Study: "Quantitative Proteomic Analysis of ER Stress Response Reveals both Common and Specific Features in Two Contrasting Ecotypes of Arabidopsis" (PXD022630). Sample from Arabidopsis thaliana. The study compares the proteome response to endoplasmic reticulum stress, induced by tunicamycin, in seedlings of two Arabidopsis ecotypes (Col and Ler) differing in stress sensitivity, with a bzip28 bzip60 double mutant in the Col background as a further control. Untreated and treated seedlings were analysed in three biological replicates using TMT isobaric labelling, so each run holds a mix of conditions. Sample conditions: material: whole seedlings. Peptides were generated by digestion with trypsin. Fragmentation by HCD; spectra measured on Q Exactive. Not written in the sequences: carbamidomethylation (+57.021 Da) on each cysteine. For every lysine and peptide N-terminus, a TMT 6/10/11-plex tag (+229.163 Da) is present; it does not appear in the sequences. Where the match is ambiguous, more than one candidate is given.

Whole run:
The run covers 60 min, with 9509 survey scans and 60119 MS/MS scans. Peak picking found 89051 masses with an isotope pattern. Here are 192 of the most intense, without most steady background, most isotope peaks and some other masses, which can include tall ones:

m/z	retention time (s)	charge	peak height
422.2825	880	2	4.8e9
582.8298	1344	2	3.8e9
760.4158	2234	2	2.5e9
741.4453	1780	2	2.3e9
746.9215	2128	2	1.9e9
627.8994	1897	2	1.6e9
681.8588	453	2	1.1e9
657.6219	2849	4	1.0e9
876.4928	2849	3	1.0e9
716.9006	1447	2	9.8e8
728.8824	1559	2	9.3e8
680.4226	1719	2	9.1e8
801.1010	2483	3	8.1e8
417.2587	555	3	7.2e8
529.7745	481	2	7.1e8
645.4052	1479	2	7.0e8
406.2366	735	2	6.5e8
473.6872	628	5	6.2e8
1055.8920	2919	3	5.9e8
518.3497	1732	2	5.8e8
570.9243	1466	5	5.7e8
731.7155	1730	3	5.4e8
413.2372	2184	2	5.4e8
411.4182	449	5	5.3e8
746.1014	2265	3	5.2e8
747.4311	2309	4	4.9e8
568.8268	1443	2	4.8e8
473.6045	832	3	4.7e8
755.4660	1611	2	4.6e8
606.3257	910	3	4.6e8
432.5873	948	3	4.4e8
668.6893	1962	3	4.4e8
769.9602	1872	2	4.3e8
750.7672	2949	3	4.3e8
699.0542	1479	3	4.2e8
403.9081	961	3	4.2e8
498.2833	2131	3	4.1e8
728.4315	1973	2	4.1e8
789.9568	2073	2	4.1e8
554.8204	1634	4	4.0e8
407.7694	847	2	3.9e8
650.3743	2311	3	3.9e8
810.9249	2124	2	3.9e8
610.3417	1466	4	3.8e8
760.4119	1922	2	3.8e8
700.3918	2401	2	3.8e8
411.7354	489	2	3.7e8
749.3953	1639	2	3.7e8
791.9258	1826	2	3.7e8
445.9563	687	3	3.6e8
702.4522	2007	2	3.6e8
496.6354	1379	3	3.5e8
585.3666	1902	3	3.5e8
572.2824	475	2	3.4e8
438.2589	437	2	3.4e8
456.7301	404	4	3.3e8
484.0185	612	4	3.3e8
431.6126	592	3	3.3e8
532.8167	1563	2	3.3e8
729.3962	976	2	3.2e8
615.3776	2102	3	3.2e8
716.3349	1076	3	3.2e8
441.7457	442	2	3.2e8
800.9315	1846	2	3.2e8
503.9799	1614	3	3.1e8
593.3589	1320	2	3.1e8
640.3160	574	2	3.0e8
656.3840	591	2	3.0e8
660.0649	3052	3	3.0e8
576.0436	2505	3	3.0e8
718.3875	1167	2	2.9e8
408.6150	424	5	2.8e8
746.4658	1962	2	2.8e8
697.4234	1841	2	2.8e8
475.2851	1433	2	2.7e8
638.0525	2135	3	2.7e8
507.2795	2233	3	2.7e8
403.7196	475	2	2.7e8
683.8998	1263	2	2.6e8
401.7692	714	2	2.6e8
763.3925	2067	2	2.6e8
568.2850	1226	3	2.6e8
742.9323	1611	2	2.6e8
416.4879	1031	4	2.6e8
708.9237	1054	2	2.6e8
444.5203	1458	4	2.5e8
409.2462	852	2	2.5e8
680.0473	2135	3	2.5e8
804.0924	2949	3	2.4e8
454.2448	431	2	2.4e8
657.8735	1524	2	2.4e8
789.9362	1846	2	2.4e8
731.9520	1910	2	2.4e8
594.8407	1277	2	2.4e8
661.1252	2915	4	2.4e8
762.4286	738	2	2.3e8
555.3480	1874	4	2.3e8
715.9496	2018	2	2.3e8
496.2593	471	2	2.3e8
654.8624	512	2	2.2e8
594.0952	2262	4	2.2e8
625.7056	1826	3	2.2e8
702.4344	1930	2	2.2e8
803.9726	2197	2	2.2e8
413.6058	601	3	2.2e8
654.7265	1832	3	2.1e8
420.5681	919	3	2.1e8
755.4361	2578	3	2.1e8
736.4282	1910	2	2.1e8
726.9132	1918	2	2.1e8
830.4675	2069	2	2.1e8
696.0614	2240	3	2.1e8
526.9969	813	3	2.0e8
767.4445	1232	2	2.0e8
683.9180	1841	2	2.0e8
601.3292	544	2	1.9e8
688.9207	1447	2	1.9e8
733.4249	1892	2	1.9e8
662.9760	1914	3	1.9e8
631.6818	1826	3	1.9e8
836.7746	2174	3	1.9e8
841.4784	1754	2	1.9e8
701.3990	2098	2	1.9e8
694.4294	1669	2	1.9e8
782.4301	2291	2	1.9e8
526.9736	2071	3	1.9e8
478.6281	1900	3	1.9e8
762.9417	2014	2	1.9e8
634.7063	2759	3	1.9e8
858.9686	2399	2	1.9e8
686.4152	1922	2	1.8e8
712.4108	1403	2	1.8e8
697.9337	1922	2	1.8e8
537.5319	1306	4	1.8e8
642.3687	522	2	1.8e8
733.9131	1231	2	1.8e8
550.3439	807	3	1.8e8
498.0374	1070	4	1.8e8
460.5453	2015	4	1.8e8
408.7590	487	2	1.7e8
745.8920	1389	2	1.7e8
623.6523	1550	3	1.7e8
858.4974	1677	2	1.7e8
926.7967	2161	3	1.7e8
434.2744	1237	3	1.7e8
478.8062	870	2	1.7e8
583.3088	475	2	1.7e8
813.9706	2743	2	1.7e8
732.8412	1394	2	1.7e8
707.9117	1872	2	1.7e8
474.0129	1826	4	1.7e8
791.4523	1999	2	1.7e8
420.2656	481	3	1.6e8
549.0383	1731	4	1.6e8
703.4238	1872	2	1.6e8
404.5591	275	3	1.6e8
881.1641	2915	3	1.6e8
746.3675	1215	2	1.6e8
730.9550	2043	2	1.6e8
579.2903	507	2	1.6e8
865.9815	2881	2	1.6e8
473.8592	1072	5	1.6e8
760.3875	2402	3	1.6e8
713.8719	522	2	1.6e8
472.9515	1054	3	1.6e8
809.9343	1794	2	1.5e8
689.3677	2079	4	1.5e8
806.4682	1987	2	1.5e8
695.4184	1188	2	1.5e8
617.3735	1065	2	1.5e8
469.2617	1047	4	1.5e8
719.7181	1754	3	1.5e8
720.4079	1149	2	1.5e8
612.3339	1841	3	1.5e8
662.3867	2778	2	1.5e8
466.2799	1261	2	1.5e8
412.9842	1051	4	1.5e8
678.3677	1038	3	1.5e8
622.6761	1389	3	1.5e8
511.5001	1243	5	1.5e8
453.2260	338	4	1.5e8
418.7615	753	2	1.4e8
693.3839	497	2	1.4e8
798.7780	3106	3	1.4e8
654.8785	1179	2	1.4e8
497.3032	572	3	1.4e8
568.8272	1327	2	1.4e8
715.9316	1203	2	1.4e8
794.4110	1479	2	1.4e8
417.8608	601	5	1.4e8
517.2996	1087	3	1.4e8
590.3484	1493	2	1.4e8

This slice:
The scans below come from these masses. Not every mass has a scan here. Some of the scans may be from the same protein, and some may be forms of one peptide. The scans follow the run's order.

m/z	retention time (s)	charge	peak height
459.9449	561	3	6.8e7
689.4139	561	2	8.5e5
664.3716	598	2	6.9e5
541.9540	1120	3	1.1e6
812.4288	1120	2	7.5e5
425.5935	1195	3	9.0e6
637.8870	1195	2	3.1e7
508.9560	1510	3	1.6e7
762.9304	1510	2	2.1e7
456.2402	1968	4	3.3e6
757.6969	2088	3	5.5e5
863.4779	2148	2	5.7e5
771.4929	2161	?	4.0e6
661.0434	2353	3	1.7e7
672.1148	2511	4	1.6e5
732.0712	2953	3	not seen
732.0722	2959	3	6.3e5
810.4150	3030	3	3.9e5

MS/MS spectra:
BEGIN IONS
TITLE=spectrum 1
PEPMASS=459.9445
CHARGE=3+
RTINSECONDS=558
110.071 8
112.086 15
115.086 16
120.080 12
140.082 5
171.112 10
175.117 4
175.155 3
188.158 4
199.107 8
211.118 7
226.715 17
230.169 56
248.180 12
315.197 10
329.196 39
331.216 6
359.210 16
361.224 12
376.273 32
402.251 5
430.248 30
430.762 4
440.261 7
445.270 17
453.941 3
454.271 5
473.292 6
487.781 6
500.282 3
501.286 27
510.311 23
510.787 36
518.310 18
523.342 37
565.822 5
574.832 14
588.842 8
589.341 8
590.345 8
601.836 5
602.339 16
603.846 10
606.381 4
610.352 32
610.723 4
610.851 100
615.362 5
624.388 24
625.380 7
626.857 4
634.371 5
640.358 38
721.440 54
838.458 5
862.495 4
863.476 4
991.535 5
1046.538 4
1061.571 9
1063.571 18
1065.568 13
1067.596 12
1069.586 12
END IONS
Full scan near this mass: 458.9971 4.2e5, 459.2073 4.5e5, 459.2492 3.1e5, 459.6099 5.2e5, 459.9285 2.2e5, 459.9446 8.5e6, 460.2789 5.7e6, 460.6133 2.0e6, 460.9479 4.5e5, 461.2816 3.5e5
Putative IDs:
1. EAARPTFK | 99%
From: Probable ATP synthase 24 kDa subunit, mitochondrial (At2g21870, Q9SJ12)
Assigned peaks: 112.086: imm R-NH3 | 120.080: imm F | 230.169: intact tag | 329.196: b4++ | 331.216: a1 | 359.210: b1 | 361.224: y4++ | 376.273: y1 | 402.251: a2 | 430.248: b2 | 430.762: y5-NH3++ | 453.941: parent-H2O+++ | 454.271: parent-NH3+++ | 473.292: a3 | 501.286: b3 | 510.311: y7++ | 523.342: y2 | 606.381: y3-H2O | 624.388: y3 | 640.358: b4-NH3 | 721.440: y4 | 838.458: b6-NH3

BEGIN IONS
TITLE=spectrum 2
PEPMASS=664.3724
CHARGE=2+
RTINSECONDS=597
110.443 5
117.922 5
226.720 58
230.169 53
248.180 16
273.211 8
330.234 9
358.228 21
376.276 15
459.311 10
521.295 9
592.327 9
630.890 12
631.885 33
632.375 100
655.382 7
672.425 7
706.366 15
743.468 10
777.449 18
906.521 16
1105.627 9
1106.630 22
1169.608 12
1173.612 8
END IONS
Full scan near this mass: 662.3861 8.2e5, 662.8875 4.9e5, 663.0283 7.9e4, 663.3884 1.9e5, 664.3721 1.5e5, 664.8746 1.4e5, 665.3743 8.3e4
Putative IDs:
1. QYANVM(ox)K | 95%
From: Probable ATP synthase 24 kDa subunit, mitochondrial (At2g21870, Q9SJ12)
Assigned peaks: 230.169: intact tag | 330.234: a1 | 358.228: b1 | 376.276: y1 | 459.311: y2-CH4SO | 521.295: b2 | 592.327: b3 | 632.375: parent-CH4SO++ | 655.382: parent-H2O++ | 672.425: y4-CH4SO | 706.366: b4 | 743.468: y5-CH4SO | 906.521: y6-CH4SO

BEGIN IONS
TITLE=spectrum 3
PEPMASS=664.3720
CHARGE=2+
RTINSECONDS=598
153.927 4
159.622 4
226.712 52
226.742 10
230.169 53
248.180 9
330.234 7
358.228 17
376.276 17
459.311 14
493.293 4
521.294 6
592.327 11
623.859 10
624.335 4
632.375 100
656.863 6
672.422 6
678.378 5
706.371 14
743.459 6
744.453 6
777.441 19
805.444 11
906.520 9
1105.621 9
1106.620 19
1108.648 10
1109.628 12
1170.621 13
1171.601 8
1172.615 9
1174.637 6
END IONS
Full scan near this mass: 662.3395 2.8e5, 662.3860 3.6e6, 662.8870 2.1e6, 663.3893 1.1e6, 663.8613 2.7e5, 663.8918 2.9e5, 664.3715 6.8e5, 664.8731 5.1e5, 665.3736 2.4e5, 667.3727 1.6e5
Same precursor as scan 2 and at about the same time. Shared peaks include scan 2's b1, b2, b3, b4 and y1.
Putative IDs:
1. QYANVM(ox)K | 98%
From: Probable ATP synthase 24 kDa subunit, mitochondrial (At2g21870, Q9SJ12)
Assigned peaks: 230.169: intact tag | 330.234: a1 | 358.228: b1 | 376.276: y1 | 459.311: y2-CH4SO | 493.293: a2 | 521.294: b2 | 592.327: b3 | 632.375: parent-CH4SO++ | 672.422: y4-CH4SO | 678.378: a4 | 706.371: b4 | 743.459: y5-CH4SO | 777.441: a5 | 805.444: b5 | 906.520: y6-CH4SO

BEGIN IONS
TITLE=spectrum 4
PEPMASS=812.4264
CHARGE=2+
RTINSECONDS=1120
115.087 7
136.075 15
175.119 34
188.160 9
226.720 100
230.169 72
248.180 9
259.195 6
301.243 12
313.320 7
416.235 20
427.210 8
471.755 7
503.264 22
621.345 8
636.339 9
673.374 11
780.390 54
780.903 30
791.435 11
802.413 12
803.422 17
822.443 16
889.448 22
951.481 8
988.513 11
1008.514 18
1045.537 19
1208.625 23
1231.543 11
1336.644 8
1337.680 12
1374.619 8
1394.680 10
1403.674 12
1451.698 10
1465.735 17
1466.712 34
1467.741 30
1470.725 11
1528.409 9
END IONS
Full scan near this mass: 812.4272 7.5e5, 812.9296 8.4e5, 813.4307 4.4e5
Putative IDs:
1. GESIGESVGYQIR | 99%
From: DExH-box ATP-dependent RNA helicase DExH1 (At2g35920, F4ILR7)
Assigned peaks: 136.075: imm Y | 175.119: y1 | 230.169: intact tag | 259.195: a1 | 416.235: b2 | 503.264: b3 | 636.339: y5 | 673.374: b5 | 802.413: b6 | 803.422: parent-H2O++ | 822.443: y7 | 889.448: b7 | 951.481: y8 | 988.513: b8 | 1008.514: y9 | 1045.537: b9 | 1208.625: b10 | 1336.644: b11 | 1337.680: y12

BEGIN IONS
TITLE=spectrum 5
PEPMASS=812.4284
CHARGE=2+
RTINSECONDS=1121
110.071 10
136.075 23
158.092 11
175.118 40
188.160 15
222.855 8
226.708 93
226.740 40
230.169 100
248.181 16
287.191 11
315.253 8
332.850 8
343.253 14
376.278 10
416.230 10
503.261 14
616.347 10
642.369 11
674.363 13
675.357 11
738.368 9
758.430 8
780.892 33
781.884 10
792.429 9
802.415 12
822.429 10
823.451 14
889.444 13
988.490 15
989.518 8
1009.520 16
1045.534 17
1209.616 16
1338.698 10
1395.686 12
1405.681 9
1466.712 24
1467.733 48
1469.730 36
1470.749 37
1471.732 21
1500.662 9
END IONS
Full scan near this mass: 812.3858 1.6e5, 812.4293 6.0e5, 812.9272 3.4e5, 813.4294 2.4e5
The same precursor as scan 4 and at about the same time. Recurring here: scan 4's b2, b3, b6, b7, b9, y1 and y7.
Putative IDs:
1. GESIGESVGYQIR | 99%
From: DExH-box ATP-dependent RNA helicase DExH1 (At2g35920, F4ILR7)
Assigned peaks: 136.075: imm Y | 158.092: y1-NH3 | 175.118: y1 | 230.169: intact tag | 287.191: b1 | 416.230: b2 | 503.261: b3 | 616.347: b4 | 802.415: b6 | 822.429: y7 | 889.444: b7 | 988.490: b8 | 1045.534: b9

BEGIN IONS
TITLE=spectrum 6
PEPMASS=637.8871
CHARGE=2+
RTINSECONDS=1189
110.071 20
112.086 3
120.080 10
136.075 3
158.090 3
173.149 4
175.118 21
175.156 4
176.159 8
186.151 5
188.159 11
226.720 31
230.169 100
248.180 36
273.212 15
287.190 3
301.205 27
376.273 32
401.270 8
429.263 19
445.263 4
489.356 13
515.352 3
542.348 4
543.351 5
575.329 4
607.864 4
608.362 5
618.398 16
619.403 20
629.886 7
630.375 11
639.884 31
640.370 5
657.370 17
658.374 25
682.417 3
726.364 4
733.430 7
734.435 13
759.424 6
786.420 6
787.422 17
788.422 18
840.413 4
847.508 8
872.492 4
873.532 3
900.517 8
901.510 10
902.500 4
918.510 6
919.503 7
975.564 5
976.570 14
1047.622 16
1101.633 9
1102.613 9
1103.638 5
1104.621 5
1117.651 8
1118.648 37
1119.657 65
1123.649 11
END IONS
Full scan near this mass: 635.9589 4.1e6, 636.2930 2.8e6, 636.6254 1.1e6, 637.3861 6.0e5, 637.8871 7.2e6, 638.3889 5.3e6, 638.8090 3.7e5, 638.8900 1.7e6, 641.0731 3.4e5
Putative IDs:
1. AQLDELK | 99%
From: Probable ATP synthase 24 kDa subunit, mitochondrial (At2g21870, Q9SJ12)
Assigned peaks: 230.169: intact tag | 273.212: a1 | 301.205: b1 | 376.273: y1 | 401.270: a2 | 429.263: b2 | 489.356: y2 | 542.348: b3 | 618.398: y3 | 657.370: b4 | 733.430: y4 | 786.420: b5

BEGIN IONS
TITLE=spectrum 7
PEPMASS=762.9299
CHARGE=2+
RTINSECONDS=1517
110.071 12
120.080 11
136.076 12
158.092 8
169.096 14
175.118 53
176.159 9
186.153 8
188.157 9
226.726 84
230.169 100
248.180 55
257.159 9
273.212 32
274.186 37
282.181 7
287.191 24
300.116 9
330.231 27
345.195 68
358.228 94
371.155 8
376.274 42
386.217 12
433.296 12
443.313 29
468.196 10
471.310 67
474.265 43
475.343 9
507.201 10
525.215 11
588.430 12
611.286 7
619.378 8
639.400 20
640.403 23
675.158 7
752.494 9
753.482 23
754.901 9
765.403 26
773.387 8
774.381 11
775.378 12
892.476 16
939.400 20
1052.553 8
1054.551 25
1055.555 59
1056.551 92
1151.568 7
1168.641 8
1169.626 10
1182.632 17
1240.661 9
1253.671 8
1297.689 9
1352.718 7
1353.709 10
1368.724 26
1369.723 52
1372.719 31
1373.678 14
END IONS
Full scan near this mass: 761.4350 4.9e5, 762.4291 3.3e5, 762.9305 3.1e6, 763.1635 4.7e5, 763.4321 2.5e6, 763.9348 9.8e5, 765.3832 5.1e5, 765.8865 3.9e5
Putative IDs:
1. GAIPALPSDAEVR | 99%
From: Probable fructokinase-1 (At2g31390, Q9SID0)
Assigned peaks: 158.092: y1-NH3 | 175.118: y1 | 230.169: intact tag | 257.159: y2-NH3 | 274.186: y2 | 282.181: internal AIP | 287.191: b1 | 300.116: internal PSD | 330.231: a2 | 358.228: b2 | 371.155: internal PSDA | 443.313: a3 | 471.310: b3 | 474.265: y4 | 639.400: b5 | 1054.551: y10

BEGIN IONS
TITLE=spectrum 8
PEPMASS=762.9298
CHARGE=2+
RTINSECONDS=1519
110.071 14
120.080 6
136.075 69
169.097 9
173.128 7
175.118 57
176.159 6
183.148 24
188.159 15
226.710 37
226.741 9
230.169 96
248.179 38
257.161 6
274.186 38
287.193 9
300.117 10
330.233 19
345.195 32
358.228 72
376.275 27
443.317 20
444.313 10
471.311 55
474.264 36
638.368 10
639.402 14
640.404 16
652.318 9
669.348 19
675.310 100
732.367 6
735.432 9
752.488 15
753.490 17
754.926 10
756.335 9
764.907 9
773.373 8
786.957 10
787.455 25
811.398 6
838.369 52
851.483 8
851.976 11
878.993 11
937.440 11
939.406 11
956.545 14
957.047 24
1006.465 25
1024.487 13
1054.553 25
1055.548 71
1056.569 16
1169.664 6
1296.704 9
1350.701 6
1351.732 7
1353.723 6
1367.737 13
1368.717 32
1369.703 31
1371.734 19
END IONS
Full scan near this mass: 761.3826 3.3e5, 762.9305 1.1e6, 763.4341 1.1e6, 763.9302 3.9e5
Same precursor as scan 7 and at about the same time. Recurring here: that scan's b1, b2, b3, b5, y1, y2, y4 and y10.
Putative IDs:
1. GAIPALPSDAEVR | 99%
From: Probable fructokinase-1 (At2g31390, Q9SID0)
Assigned peaks: 175.118: y1 | 230.169: intact tag | 257.161: y2-NH3 | 274.186: y2 | 287.193: b1 | 300.117: internal PSD | 330.233: a2 | 358.228: b2 | 443.317: a3 | 444.313: a3 M+1 | 471.311: b3 | 474.264: y4 | 639.402: b5 | 752.488: b6 | 773.373: y7 | 1054.553: y10

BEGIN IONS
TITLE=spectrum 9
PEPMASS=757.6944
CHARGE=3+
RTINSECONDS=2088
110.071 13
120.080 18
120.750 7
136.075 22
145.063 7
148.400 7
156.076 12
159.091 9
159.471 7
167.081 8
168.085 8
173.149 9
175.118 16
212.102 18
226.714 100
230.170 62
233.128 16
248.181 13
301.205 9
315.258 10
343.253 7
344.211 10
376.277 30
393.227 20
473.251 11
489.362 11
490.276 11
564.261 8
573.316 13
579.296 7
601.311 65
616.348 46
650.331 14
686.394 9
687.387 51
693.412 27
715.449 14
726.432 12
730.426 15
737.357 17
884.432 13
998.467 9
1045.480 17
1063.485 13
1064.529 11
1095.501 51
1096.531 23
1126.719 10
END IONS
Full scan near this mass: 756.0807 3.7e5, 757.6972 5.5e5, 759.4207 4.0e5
Putative IDs:
1. NEQPYDSIPNFSAADAFR | 99%
From: Protein FAM91A1 (C24_LOCUS3421, A0A5S9WLU8)
Assigned peaks: 120.080: imm F | 136.075: imm Y | 175.118: y1 | 230.170: intact tag | 344.211: b1 | 393.227: y3 | 473.251: b2 | 573.316: a3 | 579.296: y5 | 601.311: b3 | 650.331: y6 | 737.357: y7 | 884.432: y8 | 998.467: y9 | 1045.480: b7-H2O | 1063.485: b7 | 1095.501: y10

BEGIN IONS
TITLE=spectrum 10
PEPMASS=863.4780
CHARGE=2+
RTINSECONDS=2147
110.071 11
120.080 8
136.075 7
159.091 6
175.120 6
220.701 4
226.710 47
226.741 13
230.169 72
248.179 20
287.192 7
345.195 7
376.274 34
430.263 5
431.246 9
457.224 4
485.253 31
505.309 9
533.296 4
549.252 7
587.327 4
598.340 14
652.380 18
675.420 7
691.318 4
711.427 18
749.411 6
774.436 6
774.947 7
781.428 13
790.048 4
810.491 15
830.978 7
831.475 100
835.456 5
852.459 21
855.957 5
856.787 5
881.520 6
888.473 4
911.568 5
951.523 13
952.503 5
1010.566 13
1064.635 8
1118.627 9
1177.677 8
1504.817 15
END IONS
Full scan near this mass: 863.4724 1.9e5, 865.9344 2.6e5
Putative IDs:
1. GM(ox)DLLVAEFEK | 99%
From: Probable ATP synthase 24 kDa subunit, mitochondrial (At2g21870, Q9SJ12)
Assigned peaks: 120.080: imm F | 230.169: intact tag | 287.192: b1 | 376.274: y1 | 485.253: b3-CH4SO | 505.309: y2 | 549.252: b3 | 598.340: b4-CH4SO | 652.380: y3 | 711.427: b5-CH4SO | 781.428: y4 | 810.491: b6-CH4SO | 831.475: parent-CH4SO++ | 835.456: y5-NH3 | 852.459: y5 | 881.520: b7-CH4SO | 951.523: y6 | 1010.566: b8-CH4SO | 1064.635: y7 | 1177.677: y8

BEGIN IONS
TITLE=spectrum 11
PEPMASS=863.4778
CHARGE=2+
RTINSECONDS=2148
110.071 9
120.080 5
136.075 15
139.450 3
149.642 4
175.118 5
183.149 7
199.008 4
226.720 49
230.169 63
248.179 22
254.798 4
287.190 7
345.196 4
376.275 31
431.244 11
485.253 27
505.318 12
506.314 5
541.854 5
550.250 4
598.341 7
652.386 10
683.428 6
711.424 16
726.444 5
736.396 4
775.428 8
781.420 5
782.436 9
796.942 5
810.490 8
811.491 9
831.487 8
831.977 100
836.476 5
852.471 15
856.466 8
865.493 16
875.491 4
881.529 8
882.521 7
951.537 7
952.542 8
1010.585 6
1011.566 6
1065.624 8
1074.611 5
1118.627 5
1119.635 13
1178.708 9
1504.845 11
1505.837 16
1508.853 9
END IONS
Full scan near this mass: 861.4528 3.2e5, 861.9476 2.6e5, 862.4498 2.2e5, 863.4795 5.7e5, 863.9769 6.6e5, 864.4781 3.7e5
The same precursor as scan 10 and at about the same time. The peaks in common include scan 10's b1, y1, y2, y3, y4, y5 and y6.
Putative IDs:
1. GM(ox)DLLVAEFEK | 99%
From: Probable ATP synthase 24 kDa subunit, mitochondrial (At2g21870, Q9SJ12)
Assigned peaks: 120.080: imm F | 230.169: intact tag | 287.190: b1 | 376.275: y1 | 485.253: b3-CH4SO | 505.318: y2 | 506.314: y2 M+1 | 598.341: b4-CH4SO | 652.386: y3 | 711.424: b5-CH4SO | 775.428: b5 | 781.420: y4 | 810.490: b6-CH4SO | 831.487: parent-CH4SO++ | 852.471: y5 | 856.466: b6-H2O | 881.529: b7-CH4SO | 882.521: b7-CH4SO M+1 | 951.537: y6

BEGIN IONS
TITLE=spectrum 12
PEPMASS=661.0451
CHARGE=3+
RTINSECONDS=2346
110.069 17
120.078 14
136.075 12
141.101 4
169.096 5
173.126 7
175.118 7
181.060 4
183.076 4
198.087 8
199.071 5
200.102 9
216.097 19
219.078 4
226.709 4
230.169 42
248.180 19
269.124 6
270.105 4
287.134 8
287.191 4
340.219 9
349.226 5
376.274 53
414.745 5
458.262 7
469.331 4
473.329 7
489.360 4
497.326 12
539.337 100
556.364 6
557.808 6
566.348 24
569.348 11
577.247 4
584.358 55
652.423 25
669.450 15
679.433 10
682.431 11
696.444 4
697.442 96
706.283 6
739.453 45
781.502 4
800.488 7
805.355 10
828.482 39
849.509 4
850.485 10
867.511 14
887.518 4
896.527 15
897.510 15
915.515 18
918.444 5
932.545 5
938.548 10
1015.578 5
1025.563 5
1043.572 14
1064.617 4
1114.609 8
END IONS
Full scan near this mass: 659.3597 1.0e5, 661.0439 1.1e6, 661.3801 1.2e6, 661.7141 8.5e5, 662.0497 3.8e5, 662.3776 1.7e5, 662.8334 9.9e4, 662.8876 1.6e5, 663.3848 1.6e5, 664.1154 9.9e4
Putative IDs:
1. GPLSLMSQAQSIYK | 99%
From: Eukaryotic aspartyl protease family protein (MOJ9.20, F4K5B9)
Assigned peaks: 136.075: imm Y | 198.087: internal SQ-H2O | 200.102: internal QA | 216.097: internal SQ | 219.078: internal MS | 230.169: intact tag | 269.124: internal SQA-H2O | 287.134: internal SQA | 287.191: b1 | 376.274: y1 | 469.331: a3 | 497.326: b3 | 539.337: y2 | 556.364: a4 | 566.348: b4-H2O | 584.358: b4 | 652.423: y3 | 669.450: a5 | 679.433: b5-H2O | 697.442: b5 | 739.453: y4 | 800.488: a6 | 828.482: b6 | 850.485: y5-NH3 | 867.511: y5 | 887.518: a7 | 897.510: b7-H2O | 915.515: b7 | 938.548: y6 | 1015.578: a8 | 1025.563: b8-H2O | 1043.572: b8 | 1114.609: b9

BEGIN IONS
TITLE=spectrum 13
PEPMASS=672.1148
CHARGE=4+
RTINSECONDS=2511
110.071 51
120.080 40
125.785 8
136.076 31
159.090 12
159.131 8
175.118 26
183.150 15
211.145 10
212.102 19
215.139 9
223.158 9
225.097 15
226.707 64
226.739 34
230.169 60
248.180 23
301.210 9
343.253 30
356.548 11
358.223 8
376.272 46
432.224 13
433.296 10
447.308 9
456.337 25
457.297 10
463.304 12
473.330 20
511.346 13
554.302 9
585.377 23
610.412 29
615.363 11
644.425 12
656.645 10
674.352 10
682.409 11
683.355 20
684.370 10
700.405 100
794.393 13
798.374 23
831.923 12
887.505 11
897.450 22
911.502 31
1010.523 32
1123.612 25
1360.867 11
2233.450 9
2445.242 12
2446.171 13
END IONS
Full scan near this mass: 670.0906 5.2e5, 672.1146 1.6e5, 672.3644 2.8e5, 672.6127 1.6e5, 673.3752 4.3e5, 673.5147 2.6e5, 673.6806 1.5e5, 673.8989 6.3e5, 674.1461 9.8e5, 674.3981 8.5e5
Putative IDs:
1. LIEDPNLTNVSHLLVDEIHER | 99%
From: DExH-box ATP-dependent RNA helicase DExH1 (At2g35920, F4ILR7)
Assigned peaks: 110.071: imm H | 175.118: y1 | 212.102: internal PN | 215.139: internal LT | 225.097: internal SH | 230.169: intact tag | 343.253: b1 | 456.337: b2 | 463.304: internal HLLV | 554.302: y4 | 585.377: b3 | 674.352: y11++ | 700.405: b4 | 798.374: y6 | 911.502: b6 | 1010.523: y8 | 1123.612: y9

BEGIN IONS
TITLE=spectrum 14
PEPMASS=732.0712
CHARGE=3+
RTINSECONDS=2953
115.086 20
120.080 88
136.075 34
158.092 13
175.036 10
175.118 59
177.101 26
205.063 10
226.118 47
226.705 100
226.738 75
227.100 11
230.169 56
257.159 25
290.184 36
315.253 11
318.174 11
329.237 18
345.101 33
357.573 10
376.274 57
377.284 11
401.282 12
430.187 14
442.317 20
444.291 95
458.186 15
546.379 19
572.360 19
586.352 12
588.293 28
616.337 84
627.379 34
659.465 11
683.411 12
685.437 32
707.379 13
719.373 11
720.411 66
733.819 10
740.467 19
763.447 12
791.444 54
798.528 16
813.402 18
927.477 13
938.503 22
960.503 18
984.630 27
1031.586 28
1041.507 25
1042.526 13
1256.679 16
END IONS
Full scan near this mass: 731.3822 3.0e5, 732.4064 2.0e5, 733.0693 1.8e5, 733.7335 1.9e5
Putative IDs:
1. VIYDAFPQYQLPEIIR | 99%
From: DExH-box ATP-dependent RNA helicase DExH1 (At2g35920, F4ILR7)
Assigned peaks: 120.080: imm F | 136.075: imm Y | 158.092: y1-NH3 | 175.118: y1 | 230.169: intact tag | 257.159: y4-NH3++ | 329.237: b1 | 401.282: y3 | 442.317: b2 | 627.379: y5 | 720.411: b4 | 740.467: y6 | 763.447: a5 | 791.444: b5 | 938.503: b6 | 1031.586: y8 | 1256.679: y10

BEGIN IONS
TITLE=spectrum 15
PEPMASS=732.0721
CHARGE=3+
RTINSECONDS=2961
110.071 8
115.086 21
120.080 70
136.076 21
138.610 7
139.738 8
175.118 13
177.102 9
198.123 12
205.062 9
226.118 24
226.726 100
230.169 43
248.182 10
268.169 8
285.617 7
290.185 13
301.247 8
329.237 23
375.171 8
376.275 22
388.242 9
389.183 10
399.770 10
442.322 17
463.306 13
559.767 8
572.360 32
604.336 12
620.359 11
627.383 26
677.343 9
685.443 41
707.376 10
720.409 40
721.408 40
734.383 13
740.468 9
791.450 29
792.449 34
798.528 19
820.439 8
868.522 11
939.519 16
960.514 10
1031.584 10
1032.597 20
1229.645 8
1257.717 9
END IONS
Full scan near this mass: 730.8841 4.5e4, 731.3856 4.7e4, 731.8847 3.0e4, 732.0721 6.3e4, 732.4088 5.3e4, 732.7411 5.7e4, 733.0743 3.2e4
Same precursor as scan 14 and at about the same time. The peaks in common include that scan's b1, b2, b4, b5, y1, y5, y6 and y8.
Putative IDs:
1. VIYDAFPQYQLPEIIR | 99%
From: DExH-box ATP-dependent RNA helicase DExH1 (At2g35920, F4ILR7)
Assigned peaks: 120.080: imm F | 136.076: imm Y | 175.118: y1 | 230.169: intact tag | 301.247: a1 | 329.237: b1 | 389.183: internal PQY | 442.322: b2 | 627.383: y5 | 720.409: b4 | 740.468: y6 | 791.450: b5 | 868.522: y7 | 1031.584: y8

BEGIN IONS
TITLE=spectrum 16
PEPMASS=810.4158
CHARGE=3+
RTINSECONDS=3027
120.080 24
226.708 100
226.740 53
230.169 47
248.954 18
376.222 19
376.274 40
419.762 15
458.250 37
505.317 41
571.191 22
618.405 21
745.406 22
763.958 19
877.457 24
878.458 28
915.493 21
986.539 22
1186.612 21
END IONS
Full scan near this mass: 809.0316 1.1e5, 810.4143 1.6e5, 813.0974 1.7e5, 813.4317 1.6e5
Putative IDs:
1. GLTDELGAEAMM(ox)FEALEK | 50%
2. GLTDELGAEAM(ox)MFEALEK | 35%
From: Probable ATP synthase 24 kDa subunit, mitochondrial (At2g21870, Q9SJ12)
Assigned peaks, assuming the first: 120.080: imm F | 230.169: intact tag | 376.274: y1 | 505.317: y2 | 618.405: y3 | 915.493: b7 | 986.539: b8 | 1186.612: b10

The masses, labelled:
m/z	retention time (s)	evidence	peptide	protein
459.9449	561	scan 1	EAARPTFK	At2g21870
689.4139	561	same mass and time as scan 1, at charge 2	EAARPTFK	At2g21870
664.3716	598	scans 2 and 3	QYANVM(ox)K	At2g21870
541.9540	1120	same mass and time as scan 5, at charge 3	GESIGESVGYQIR	At2g35920
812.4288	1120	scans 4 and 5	GESIGESVGYQIR	At2g35920
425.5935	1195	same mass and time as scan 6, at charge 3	AQLDELK	At2g21870
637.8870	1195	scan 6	AQLDELK	At2g21870
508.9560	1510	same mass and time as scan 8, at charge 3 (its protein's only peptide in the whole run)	GAIPALPSDAEVR	At2g31390 (rests on one peptide)
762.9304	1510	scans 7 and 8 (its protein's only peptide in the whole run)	GAIPALPSDAEVR	At2g31390 (rests on one peptide)
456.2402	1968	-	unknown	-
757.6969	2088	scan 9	NEQPYDSIPNFSAADAFR	Protein FAM91A1 (A0A5S9WLU8)
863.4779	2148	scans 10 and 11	GM(ox)DLLVAEFEK	At2g21870
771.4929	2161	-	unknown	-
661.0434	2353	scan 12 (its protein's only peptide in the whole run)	GPLSLMSQAQSIYK	MOJ9.20 (rests on one peptide)
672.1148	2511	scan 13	LIEDPNLTNVSHLLVDEIHER	At2g35920
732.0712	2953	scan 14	VIYDAFPQYQLPEIIR	At2g35920
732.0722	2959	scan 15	VIYDAFPQYQLPEIIR	At2g35920
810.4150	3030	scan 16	GLTDELGAEAMM(ox)FEALEK (site uncertain)	At2g21870

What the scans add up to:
- Scans 1, 2, 3, 6, 10, 11 and 16: 5 peptides of Probable ATP synthase 24 kDa subunit, mitochondrial (At2g21870, Q9SJ12). These scans cover residues 35-42, 82-88, 132-149, 165-175 and 201-207 of its 240 residues.
- Scans 4, 5, 13, 14 and 15: 3 peptides of DExH-box ATP-dependent RNA helicase DExH1 (At2g35920, F4ILR7). These scans cover residues 302-314, 337-357 and 634-649 of its 995 residues.